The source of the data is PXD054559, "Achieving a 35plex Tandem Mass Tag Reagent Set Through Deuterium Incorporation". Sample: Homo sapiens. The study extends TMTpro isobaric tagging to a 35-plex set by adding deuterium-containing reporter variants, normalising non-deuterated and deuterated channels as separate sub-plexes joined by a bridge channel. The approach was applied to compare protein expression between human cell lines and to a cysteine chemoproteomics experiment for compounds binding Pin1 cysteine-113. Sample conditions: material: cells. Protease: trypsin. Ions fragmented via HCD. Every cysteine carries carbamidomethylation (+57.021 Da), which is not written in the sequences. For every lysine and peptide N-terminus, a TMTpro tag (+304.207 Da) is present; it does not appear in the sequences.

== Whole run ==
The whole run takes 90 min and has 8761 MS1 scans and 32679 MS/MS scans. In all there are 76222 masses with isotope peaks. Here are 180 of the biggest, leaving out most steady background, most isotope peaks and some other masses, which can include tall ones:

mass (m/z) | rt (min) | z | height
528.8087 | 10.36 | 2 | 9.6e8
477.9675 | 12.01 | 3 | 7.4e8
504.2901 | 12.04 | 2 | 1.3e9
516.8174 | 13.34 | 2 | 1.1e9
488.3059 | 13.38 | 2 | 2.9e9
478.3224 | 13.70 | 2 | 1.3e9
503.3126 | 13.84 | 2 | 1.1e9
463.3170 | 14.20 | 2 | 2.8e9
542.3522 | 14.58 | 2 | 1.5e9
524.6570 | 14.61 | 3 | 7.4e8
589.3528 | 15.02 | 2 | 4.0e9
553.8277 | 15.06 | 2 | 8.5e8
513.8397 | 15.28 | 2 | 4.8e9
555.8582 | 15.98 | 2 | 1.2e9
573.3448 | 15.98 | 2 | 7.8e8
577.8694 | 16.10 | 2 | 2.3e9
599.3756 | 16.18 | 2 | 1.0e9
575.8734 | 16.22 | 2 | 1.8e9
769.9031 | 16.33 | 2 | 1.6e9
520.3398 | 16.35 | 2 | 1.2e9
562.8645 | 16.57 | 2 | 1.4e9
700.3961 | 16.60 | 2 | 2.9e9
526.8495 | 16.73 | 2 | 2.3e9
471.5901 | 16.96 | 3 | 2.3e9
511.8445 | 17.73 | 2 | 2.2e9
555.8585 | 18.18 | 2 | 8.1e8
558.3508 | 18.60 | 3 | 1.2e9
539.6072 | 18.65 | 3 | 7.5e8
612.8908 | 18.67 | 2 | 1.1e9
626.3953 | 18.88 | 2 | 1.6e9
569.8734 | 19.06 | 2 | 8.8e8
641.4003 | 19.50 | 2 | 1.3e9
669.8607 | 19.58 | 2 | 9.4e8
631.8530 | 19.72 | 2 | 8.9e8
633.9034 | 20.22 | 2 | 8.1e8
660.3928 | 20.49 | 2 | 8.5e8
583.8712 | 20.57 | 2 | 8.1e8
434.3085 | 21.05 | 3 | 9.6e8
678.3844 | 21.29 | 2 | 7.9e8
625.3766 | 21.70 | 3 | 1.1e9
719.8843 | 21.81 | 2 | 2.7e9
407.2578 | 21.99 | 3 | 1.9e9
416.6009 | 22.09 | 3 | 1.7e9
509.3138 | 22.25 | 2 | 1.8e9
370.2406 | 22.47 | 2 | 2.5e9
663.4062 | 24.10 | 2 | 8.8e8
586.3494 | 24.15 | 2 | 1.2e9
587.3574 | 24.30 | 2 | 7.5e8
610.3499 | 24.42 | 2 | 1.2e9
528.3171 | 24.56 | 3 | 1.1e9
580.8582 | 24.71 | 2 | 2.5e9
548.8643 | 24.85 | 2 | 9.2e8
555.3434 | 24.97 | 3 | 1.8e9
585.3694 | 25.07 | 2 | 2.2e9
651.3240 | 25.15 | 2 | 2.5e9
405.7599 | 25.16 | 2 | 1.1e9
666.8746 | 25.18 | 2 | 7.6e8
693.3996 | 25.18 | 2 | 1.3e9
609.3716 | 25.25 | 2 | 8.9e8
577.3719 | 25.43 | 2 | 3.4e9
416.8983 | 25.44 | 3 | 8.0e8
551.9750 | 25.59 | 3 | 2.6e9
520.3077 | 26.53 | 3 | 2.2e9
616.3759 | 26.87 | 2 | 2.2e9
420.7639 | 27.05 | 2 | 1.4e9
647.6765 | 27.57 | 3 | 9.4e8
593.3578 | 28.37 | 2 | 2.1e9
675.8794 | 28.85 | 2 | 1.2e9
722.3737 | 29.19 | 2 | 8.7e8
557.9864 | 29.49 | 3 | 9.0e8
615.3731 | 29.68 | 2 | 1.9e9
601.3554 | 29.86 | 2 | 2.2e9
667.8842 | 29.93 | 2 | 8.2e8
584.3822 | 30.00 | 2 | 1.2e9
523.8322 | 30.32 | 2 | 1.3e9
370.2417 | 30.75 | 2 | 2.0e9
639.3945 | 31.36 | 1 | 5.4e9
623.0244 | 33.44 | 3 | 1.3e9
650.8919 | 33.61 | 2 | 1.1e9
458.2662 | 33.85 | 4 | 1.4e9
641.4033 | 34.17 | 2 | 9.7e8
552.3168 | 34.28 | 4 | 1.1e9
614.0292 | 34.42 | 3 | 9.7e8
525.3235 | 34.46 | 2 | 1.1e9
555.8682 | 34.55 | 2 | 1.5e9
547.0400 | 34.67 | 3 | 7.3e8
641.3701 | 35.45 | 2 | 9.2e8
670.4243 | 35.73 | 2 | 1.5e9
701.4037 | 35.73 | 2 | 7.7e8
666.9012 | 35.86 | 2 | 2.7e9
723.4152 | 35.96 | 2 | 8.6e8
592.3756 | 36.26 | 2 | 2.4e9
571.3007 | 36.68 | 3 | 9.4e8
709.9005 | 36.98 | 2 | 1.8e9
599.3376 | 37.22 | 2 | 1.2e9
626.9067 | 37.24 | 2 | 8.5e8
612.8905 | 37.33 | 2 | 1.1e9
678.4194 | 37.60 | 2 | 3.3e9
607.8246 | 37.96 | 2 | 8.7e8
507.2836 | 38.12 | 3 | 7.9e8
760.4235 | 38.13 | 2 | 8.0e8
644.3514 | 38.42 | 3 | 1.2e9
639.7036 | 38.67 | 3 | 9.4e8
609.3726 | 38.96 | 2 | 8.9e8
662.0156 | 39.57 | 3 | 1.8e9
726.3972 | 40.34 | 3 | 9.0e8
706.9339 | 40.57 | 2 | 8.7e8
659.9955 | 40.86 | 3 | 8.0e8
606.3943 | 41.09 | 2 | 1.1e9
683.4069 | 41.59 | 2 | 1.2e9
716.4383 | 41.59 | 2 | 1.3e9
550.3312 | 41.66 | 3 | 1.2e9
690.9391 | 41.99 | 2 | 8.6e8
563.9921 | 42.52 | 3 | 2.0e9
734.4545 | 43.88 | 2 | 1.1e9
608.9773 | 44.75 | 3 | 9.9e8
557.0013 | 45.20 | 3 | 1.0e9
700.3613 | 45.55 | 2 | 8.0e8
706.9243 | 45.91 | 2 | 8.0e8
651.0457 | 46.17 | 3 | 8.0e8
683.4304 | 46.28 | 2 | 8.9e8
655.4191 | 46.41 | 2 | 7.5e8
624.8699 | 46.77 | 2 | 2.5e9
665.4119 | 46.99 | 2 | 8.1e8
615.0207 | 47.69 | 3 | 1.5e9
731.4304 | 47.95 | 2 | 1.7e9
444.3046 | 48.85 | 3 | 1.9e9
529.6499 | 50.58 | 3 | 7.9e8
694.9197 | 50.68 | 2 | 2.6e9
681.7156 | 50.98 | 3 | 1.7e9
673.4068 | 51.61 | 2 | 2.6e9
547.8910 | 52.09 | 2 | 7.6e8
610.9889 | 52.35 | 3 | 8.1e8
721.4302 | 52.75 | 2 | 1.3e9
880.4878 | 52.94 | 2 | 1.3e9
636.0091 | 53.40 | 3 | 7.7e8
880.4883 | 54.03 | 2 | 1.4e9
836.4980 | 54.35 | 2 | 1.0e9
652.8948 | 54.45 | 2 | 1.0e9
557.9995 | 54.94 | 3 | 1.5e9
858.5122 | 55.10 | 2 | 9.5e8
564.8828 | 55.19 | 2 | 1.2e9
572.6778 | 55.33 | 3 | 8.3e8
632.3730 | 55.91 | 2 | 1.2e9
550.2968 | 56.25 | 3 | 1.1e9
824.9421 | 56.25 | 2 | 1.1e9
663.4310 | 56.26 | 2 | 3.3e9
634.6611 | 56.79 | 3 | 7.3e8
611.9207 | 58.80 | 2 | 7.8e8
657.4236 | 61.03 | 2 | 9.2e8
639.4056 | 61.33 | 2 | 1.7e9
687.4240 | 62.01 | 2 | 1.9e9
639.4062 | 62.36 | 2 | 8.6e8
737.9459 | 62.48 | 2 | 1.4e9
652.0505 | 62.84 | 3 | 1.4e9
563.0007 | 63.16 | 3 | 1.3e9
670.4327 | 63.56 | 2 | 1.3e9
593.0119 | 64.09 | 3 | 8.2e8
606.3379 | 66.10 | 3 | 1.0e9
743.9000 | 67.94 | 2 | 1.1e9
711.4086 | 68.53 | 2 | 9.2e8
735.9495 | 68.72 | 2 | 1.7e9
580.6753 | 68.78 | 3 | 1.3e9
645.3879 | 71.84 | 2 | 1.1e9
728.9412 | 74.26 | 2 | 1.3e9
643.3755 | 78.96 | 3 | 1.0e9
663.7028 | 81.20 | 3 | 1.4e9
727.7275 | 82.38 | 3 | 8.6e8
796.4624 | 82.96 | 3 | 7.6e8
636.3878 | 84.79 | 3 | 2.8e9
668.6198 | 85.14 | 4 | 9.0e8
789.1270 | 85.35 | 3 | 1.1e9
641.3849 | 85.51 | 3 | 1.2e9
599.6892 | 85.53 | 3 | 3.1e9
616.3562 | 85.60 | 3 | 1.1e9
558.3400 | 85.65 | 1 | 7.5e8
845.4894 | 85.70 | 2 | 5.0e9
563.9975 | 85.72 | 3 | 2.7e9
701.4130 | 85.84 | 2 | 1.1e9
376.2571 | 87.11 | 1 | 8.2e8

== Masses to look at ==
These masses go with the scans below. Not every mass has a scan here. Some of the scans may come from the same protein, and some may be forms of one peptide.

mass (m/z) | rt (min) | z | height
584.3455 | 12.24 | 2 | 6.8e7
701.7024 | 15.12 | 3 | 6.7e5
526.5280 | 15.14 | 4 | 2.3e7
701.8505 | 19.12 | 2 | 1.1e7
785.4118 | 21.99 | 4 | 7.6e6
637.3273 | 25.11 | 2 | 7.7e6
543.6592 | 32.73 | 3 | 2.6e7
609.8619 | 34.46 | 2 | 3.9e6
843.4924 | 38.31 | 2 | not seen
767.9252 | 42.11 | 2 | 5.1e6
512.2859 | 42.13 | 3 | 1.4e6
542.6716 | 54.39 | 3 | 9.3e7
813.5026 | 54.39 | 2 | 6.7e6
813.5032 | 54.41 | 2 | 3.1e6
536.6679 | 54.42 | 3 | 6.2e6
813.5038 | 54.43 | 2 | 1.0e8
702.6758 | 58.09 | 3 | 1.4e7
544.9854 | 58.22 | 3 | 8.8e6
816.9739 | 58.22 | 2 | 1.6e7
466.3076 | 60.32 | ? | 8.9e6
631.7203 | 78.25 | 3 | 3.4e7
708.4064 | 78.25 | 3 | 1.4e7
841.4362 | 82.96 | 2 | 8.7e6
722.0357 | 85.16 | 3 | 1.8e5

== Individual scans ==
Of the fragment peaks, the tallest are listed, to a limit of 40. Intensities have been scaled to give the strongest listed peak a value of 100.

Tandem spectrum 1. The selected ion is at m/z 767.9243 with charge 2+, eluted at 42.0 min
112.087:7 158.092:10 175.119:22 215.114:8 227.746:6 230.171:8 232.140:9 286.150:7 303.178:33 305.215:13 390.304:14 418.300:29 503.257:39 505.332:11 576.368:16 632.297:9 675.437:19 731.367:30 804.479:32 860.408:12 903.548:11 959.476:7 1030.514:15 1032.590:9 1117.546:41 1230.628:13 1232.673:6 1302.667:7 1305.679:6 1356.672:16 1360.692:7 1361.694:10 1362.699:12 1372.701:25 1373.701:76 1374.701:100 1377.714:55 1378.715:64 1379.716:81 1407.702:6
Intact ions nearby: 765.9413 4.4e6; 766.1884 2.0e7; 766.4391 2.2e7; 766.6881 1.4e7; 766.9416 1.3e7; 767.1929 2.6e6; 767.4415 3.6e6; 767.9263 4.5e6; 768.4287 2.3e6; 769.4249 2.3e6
Fragment ions: 112.087 [imm R-NH3], 158.092 [y1-NH3], 175.119 [y1], 215.114 [y2-NH3], 232.140 [y2], 286.150 [y3-NH3], 303.178 [y3], 305.215 [intact tag], 390.304 [a1], 418.300 [b1], 503.257 [y5], 505.332 [b2], 576.368 [b3], 632.297 [y6], 675.437 [b4], 731.367 [y7], 804.479 [b5], 860.408 [y8], 903.548 [b6], 959.476 [y9], 1030.514 [y10], 1032.590 [b7], 1117.546 [y11], 1232.673 [b9]
Proposed peptide: LSAVEVEAEAGR (very high)
Source protein: Tubulin epsilon and delta complex protein 2 (TEDC2, Q7L2K0)

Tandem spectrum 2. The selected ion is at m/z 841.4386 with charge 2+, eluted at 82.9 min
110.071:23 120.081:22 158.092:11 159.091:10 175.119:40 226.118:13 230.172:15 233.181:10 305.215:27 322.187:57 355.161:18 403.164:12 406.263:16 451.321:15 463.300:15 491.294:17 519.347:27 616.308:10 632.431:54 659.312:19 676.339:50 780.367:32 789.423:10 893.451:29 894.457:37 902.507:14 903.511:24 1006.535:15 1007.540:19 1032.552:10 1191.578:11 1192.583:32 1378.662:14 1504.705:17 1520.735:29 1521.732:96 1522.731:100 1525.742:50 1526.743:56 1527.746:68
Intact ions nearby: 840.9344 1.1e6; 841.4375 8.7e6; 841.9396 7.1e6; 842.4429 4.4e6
Fragment ions: 120.081 [imm F], 158.092 [y1-NH3], 159.091 [imm W], 175.119 [y1], 226.118 [int(PGA)], 305.215 [intact tag], 322.187 [y2], 355.161 [int(PGAE)], 403.164 [int(CEL)], 463.300 [a1], 491.294 [b1], 659.312 [y6-NH3], 676.339 [y6], 780.367 [b3], 789.423 [y7], 893.451 [b4], 902.507 [y8], 1006.535 [b5], 1191.578 [y10]
Proposed peptide: WCELIPGAEFR (very high)
Source protein: Translation initiation factor eIF2 assembly protein (CDC123, O75794)

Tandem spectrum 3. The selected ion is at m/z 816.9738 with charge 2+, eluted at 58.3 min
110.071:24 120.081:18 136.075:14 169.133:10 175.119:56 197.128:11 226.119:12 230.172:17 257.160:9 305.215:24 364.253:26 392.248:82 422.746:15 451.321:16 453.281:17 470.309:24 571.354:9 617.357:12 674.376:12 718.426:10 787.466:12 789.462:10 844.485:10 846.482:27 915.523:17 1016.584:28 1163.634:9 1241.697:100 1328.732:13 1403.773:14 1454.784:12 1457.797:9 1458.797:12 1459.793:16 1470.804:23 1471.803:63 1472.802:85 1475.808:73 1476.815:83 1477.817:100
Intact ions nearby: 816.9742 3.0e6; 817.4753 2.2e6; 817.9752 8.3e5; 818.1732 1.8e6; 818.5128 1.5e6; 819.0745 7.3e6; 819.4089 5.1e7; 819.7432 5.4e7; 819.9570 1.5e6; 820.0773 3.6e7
Fragment ions: 120.081 [imm F], 169.133 [int(PV-CO)], 175.119 [y1], 197.128 [int(PV)], 226.119 [int(PQ)], 257.160 [y2-NH3], 305.215 [intact tag], 364.253 [a1], 392.248 [b1], 453.281 [y4-NH3], 470.309 [y4], 571.354 [y5], 617.357 [b3], 674.376 [b4], 718.426 [y6], 787.466 [b5], 789.462 [y7], 844.485 [b6], 846.482 [y8], 915.523 [b7], 1016.584 [y10], 1163.634 [b9], 1241.697 [y12]
Proposed peptide: SPQGLGAFTPVVR (very high)
Source protein: Receptor-type tyrosine-protein phosphatase S (PTPRS, Q13332)

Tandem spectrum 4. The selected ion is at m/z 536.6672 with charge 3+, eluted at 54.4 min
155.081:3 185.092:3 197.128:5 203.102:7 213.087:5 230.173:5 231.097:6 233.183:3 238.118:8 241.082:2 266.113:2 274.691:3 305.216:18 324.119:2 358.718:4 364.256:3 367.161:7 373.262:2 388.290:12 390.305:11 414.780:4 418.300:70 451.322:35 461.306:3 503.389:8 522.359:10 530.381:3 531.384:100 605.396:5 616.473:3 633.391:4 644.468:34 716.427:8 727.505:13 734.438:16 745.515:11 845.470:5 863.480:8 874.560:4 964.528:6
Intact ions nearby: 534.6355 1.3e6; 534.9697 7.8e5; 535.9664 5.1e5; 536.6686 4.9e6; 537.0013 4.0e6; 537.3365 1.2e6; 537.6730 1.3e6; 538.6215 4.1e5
Fragment ions: 155.081 [int(T[Dehydrated]A)], 185.092 [int(ET[Dehydrated]-CO)], 203.102 [int(TE-CO)], 213.087 [int(ET[Dehydrated])], 231.097 [int(TE)], 305.216 [intact tag], 358.718 [y4-H2O²⁺], 390.305 [a1], 418.300 [b1], 451.322 [y1], 503.389 [a2], 522.359 [y2], 531.384 [b2], 605.396 [y3], 616.473 [a3], 644.468 [b3], 716.427 [y4-H2O], 727.505 [b4-H2O], 734.438 [y4], 745.515 [b4], 845.470 [y5-H2O], 863.480 [y5], 874.560 [b5], 964.528 [y6]
Proposed peptide: LIITEET[Dehydrated]AK (high)
Source protein: Phenylalanine--tRNA ligase beta subunit (FARSB, Q9NSD9)

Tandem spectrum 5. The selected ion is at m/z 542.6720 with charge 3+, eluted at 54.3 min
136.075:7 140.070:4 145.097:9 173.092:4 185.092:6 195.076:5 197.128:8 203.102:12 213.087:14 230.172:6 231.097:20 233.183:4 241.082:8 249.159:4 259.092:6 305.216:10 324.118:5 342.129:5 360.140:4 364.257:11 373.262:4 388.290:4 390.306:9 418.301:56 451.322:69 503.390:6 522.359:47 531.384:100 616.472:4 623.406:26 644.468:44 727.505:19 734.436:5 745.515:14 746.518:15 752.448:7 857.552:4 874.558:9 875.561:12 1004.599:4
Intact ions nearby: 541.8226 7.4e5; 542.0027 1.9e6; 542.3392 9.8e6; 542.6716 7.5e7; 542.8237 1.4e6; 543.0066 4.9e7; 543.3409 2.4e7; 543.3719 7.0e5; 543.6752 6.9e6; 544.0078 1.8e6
Relative to scan 4, this peptide measures about 18.01 Da heavier. Recurring here: that scan's b1, b2, b3, b4, b5, y1 and y2. Shifted by that mass: scan 4's y3 to 623.406, y4 to 752.448.
Fragment ions: 145.097 [int(TA-CO)], 173.092 [int(TA)], 203.102 [int(TE-CO)], 213.087 [int(TE-H2O)], 231.097 [int(TE)], 241.082 [int(EE-H2O)], 259.092 [int(EE)], 305.216 [intact tag], 342.129 [int(TEE-H2O)], 360.140 [int(TEE)], 390.306 [a1], 418.301 [b1], 451.322 [y1], 503.390 [a2], 522.359 [y2], 531.384 [b2], 616.472 [a3], 623.406 [y3], 644.468 [b3], 727.505 [b4-H2O], 734.436 [y4-H2O], 745.515 [b4], 752.448 [y4], 874.558 [b5]
Proposed peptide: LIITEETAK (very high)
Source protein: Phenylalanine--tRNA ligase beta subunit (FARSB, Q9NSD9)

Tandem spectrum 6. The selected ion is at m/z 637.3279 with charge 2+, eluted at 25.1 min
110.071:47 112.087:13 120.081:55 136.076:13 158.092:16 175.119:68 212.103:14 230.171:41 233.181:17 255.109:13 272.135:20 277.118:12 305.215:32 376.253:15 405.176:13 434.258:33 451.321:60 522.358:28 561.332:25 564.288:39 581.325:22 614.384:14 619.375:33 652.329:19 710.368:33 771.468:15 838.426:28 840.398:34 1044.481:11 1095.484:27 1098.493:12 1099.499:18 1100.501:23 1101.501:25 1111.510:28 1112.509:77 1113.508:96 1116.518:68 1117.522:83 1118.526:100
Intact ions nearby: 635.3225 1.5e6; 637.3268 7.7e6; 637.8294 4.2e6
Fragment ions: 112.087 [imm R-NH3], 120.081 [imm F], 158.092 [y1-NH3], 175.119 [y1], 272.135 [y2-NH3], 305.215 [intact tag], 405.176 [int(FEQ)], 434.258 [b1], 564.288 [y4], 581.325 [b2], 710.368 [b3], 838.426 [b4], 840.398 [y6]
Proposed peptide: EFEQFNR (very high)
Source protein: Syndetin (VPS50, Q96JG6)

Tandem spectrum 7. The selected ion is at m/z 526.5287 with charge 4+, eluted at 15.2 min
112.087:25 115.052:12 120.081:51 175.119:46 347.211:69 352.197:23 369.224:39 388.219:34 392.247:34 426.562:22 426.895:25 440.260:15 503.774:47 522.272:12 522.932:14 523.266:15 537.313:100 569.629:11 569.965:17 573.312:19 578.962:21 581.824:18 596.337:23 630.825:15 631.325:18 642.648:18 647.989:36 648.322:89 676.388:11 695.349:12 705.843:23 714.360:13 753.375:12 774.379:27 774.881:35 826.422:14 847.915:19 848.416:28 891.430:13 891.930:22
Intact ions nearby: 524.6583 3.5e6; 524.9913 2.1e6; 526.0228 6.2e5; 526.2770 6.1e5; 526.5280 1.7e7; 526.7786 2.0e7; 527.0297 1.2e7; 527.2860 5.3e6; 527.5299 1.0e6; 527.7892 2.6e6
Fragment ions: 112.087 [imm R-NH3], 120.081 [imm F], 175.119 [y1], 347.211 [y6²⁺], 352.197 [y3-NH3], 369.224 [y3], 388.219 [y10³⁺], 392.247 [b1], 426.562 [y11³⁺], 426.895 [y11³⁺ iso1], 440.260 [y4], 503.774 [y9²⁺], 522.932 [b11³⁺], 523.266 [b11³⁺ iso1], 537.313 [y5], 573.312 [y10-NH3²⁺], 578.962 [b13³⁺], 581.824 [y10²⁺], 596.337 [b3], 630.825 [y11-NH3²⁺], 631.325 [y11-NH3²⁺ iso1], 676.388 [y6-NH3], 695.349 [y12-NH3²⁺], 705.843 [b10²⁺], 774.379 [y14-NH3²⁺], 774.881 [y14-NH3²⁺ iso1], 826.422 [b5], 847.915 [y15-NH3²⁺], 848.416 [y15-NH3²⁺ iso1]
Proposed peptide: SFGTEDRPTDRPAPPR (very high)
Source protein: Protein LSM14 homolog B (LSM14B, Q9BX40)

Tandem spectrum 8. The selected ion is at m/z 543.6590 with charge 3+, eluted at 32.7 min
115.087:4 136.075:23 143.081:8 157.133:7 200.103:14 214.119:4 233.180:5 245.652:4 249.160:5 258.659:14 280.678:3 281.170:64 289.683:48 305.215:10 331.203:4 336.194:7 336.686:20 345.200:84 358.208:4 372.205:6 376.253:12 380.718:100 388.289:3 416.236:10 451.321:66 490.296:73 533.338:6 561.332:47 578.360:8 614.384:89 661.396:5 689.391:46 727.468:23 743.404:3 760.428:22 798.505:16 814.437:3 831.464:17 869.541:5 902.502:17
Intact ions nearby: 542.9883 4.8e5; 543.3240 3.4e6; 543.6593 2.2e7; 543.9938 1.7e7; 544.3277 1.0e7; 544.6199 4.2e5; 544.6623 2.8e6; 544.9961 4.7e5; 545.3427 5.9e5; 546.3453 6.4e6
Fragment ions: 115.087 [int(AA-CO)], 136.075 [imm Y], 143.081 [int(AA)], 200.103 [int(AQ)], 214.119 [int(AAA)], 305.215 [intact tag], 376.253 [b1], 451.321 [y1], 490.296 [b2], 533.338 [a3], 561.332 [b3], 614.384 [y2], 661.396 [a4], 689.391 [b4], 727.468 [y3], 743.404 [b5-NH3], 760.428 [b5], 798.505 [y4], 814.437 [b6-NH3], 831.464 [b6], 869.541 [y5], 902.502 [b7]
Proposed peptide: ANAQAAALYK (very high)
Source protein: Macrophage-capping protein (CAPG, P40121)

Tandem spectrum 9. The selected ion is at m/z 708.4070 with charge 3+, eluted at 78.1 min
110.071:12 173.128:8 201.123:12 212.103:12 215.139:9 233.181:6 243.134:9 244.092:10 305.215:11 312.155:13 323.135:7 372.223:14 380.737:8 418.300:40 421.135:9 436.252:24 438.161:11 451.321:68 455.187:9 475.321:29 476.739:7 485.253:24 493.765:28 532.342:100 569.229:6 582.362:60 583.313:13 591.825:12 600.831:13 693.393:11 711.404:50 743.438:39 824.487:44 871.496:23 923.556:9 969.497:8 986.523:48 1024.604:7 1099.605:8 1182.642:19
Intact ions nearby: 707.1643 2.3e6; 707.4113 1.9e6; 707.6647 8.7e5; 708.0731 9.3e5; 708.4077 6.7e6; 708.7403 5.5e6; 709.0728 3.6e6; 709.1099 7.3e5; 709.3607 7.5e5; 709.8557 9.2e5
Fragment ions: 173.128 [int(TV-CO)], 201.123 [int(TV)], 212.103 [int(PN)], 215.139 [int(LT)], 243.134 [int(LE)], 244.092 [int(QD)], 305.215 [intact tag], 418.300 [b1], 451.321 [y1], 455.187 [int(PNQD)], 475.321 [b2], 532.342 [b3], 582.362 [y2], 693.393 [y3-H2O], 711.404 [y3], 743.438 [b5], 824.487 [y4], 871.496 [b6], 923.556 [y5], 969.497 [b7-NH3], 986.523 [b7], 1024.604 [y6], 1099.605 [b8], 1182.642 [b9-H2O]
Proposed peptide: LGGPNQDLTVLEMK (very high)
Source protein: Protein OS-9 (OS9, Q13438)

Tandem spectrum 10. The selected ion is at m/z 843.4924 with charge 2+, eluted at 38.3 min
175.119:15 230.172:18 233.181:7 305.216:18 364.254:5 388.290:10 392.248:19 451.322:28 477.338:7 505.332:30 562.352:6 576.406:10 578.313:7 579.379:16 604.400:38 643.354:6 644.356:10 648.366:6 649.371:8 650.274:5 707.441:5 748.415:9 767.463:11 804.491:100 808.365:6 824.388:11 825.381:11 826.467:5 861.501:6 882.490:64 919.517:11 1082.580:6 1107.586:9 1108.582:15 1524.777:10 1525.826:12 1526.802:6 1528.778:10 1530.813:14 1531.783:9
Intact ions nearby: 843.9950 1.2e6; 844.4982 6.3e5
Fragment ions: -
Proposed peptide: unassigned

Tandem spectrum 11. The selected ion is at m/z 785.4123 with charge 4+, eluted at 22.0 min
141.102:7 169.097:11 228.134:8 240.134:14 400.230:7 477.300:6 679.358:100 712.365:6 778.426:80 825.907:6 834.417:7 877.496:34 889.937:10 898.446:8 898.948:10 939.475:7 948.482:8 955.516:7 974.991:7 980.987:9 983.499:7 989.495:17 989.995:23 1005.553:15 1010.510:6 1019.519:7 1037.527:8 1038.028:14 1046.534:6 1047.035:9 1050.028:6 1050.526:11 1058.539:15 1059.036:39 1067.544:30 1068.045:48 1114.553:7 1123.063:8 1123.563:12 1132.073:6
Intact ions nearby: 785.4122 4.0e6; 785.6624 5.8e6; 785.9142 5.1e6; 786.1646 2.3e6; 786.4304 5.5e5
Fragment ions: 141.102 [int(PA-CO)], 169.097 [int(PA)], 228.134 [int(VQ)], 240.134 [int(PAA)], 400.230 [y3], 477.300 [b2], 679.358 [b4], 778.426 [b5], 825.907 [y14-NH3²⁺], 834.417 [y14²⁺], 877.496 [b6], 889.937 [y15-NH3²⁺], 898.446 [y15²⁺], 898.948 [y15²⁺ iso1], 939.475 [y16-NH3²⁺], 955.516 [y7], 974.991 [y17-NH3²⁺], 983.499 [y17²⁺], 1005.553 [b7], 1010.510 [y18-NH3²⁺], 1058.539 [y19-H2O²⁺], 1059.036 [y19-NH3²⁺], 1067.544 [y19²⁺], 1068.045 [y19²⁺ iso1], 1123.063 [y20-NH3²⁺], 1123.563 [y20-NH3²⁺ iso1]
Proposed peptide: TASDVVQPAAVQAQGQVNDENRRPQR (high)
Source protein: Protein LSM14 homolog B (LSM14B, Q9BX40)

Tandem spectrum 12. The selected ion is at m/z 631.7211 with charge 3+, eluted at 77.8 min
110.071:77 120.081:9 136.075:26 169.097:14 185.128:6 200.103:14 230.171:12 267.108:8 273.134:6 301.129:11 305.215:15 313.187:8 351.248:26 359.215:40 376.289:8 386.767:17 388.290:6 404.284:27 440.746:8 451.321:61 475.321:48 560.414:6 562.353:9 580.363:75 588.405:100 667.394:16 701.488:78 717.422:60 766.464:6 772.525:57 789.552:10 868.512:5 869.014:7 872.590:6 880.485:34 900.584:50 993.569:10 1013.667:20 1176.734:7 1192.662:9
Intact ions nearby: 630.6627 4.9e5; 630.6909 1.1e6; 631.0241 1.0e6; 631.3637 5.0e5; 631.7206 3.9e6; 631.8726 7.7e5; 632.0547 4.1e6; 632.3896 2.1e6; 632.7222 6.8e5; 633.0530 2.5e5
Fragment ions: 110.071 [imm H], 136.075 [imm Y], 185.128 [int(AI)], 200.103 [int(AQ)], 267.108 [int(HE)], 273.134 [int(YH-CO)], 301.129 [int(YH)], 305.215 [intact tag], 313.187 [int(LAQ)], 359.215 [y3²⁺], 376.289 [a1], 404.284 [b1], 440.746 [y4²⁺], 451.321 [y1], 475.321 [b2], 560.414 [a3], 562.353 [y2-H2O], 580.363 [y2], 588.405 [b3], 701.488 [b4], 717.422 [y3], 772.525 [b5], 872.590 [a6], 880.485 [y4], 900.584 [b6], 993.569 [y5], 1013.667 [b7], 1176.734 [b8], 1192.662 [y7]
Proposed peptide: VAILAQLYHEK (very high)
Source protein: Coiled-coil domain-containing protein 97 (CCDC97, Q96F63)

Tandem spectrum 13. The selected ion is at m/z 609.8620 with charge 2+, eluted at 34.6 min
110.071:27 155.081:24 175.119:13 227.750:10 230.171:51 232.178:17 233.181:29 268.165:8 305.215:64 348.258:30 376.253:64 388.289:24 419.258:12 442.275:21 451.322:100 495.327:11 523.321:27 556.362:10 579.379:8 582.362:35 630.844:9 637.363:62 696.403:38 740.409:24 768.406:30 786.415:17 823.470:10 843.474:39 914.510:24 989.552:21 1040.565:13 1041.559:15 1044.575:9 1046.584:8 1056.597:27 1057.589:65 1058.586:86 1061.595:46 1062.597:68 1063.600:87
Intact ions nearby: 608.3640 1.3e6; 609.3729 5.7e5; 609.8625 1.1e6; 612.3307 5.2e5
Fragment ions: -
Proposed peptide: not identified

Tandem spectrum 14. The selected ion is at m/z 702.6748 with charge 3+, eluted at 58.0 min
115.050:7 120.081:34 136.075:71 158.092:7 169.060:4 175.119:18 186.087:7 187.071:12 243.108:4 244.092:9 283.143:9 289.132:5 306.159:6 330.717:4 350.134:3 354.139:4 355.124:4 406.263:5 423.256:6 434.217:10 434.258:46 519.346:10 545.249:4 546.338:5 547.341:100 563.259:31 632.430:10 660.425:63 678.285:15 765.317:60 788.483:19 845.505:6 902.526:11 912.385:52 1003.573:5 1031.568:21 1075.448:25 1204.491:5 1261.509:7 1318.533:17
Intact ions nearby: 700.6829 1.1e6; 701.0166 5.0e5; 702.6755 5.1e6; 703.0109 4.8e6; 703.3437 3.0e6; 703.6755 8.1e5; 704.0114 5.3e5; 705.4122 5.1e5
Fragment ions: 115.050 [int(GG)], 120.081 [imm F], 136.075 [imm Y], 158.092 [y1-NH3], 169.060 [int(GE-H2O)], 175.119 [y1], 186.087 [int(QG)], 187.071 [int(GE)], 243.108 [int(QGG)], 244.092 [int(GGE)], 289.132 [y2-NH3], 306.159 [y2], 350.134 [int(GEY)], 406.263 [a1], 434.217 [y3], 434.258 [b1], 519.346 [a2], 545.249 [y4-H2O], 547.341 [b2], 563.259 [y4], 632.430 [a3], 660.425 [b3], 678.285 [y5], 765.317 [y6], 788.483 [b4], 845.505 [b5], 902.526 [b6], 912.385 [y7], 1003.573 [a7], 1031.568 [b7], 1075.448 [y8], 1204.491 [y9], 1261.509 [y10], 1318.533 [y11]
Proposed peptide: ELIQGGEYFSDEQMR (very high)
Source protein: Coiled-coil domain-containing protein 97 (CCDC97, Q96F63)

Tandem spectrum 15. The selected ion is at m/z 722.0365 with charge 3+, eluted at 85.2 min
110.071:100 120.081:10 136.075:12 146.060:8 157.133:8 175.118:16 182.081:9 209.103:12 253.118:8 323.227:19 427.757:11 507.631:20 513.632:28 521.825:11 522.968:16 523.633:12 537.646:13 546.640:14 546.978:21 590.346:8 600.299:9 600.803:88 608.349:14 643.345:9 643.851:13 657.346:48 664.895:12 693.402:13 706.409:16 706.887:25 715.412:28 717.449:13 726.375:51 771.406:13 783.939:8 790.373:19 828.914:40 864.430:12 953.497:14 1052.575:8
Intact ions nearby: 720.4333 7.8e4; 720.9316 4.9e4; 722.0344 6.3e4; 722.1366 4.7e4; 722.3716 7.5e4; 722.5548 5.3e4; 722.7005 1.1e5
Fragment ions: 110.071 [imm H], 136.075 [imm Y], 182.081 [y1], 209.103 [int(HA)], 253.118 [y2], 427.757 [b5²⁺], 600.803 [b8²⁺], 657.346 [b9²⁺], 706.887 [b10²⁺], 717.449 [b4], 771.406 [b11²⁺], 828.914 [b12²⁺], 864.430 [b13²⁺]
Proposed peptide: ADIIHACDIVEDAAIAY (very high)
Source protein: Phenylalanine--tRNA ligase beta subunit (FARSB, Q9NSD9)

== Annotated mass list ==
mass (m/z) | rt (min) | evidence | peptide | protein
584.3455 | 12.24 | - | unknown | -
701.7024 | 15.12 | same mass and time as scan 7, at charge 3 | SFGTEDRPTDRPAPPR | LSM14B
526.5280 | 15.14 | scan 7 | SFGTEDRPTDRPAPPR | LSM14B
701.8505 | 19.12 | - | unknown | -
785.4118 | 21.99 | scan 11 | TASDVVQPAAVQAQGQVNDENRRPQR | LSM14B
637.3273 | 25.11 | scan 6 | EFEQFNR | VPS50
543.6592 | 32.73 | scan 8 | ANAQAAALYK | CAPG
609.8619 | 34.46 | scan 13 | unknown | -
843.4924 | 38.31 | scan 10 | unknown | -
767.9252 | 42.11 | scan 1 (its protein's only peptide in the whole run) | LSAVEVEAEAGR | TEDC2 (rests on one peptide)
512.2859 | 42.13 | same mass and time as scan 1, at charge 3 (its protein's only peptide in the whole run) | LSAVEVEAEAGR | TEDC2 (rests on one peptide)
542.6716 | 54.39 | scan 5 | LIITEETAK | FARSB
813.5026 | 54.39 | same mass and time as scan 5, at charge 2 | LIITEETAK | FARSB
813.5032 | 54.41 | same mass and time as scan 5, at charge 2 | LIITEETAK | FARSB
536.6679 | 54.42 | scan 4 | LIITEET[Dehydrated]AK | FARSB
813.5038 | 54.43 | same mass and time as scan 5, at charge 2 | LIITEETAK | FARSB
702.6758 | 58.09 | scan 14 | ELIQGGEYFSDEQMR | CCDC97
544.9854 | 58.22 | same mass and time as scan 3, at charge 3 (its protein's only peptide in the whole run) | SPQGLGAFTPVVR | PTPRS (rests on one peptide)
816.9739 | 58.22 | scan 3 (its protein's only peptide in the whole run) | SPQGLGAFTPVVR | PTPRS (rests on one peptide)
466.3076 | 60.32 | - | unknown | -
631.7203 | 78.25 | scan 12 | VAILAQLYHEK | CCDC97
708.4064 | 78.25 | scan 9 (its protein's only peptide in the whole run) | LGGPNQDLTVLEMK | OS9 (rests on one peptide)
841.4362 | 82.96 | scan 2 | WCELIPGAEFR | CDC123
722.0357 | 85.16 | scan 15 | ADIIHACDIVEDAAIAY | FARSB

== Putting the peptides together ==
- Scans 4, 5 and 15: 2 peptides of Phenylalanine--tRNA ligase beta subunit (FARSB, Q9NSD9). These scans cover residues 108-116 and 356-372 of its 589 residues.
- Scans 7 and 11: 2 peptides of Protein LSM14 homolog B (LSM14B, Q9BX40). These scans cover residues 45-60 and 196-221 of its 385 residues.
- Scans 12 and 14: 2 peptides of Coiled-coil domain-containing protein 97 (CCDC97, Q96F63). These scans cover residues 93-103 and 164-178 of its 343 residues.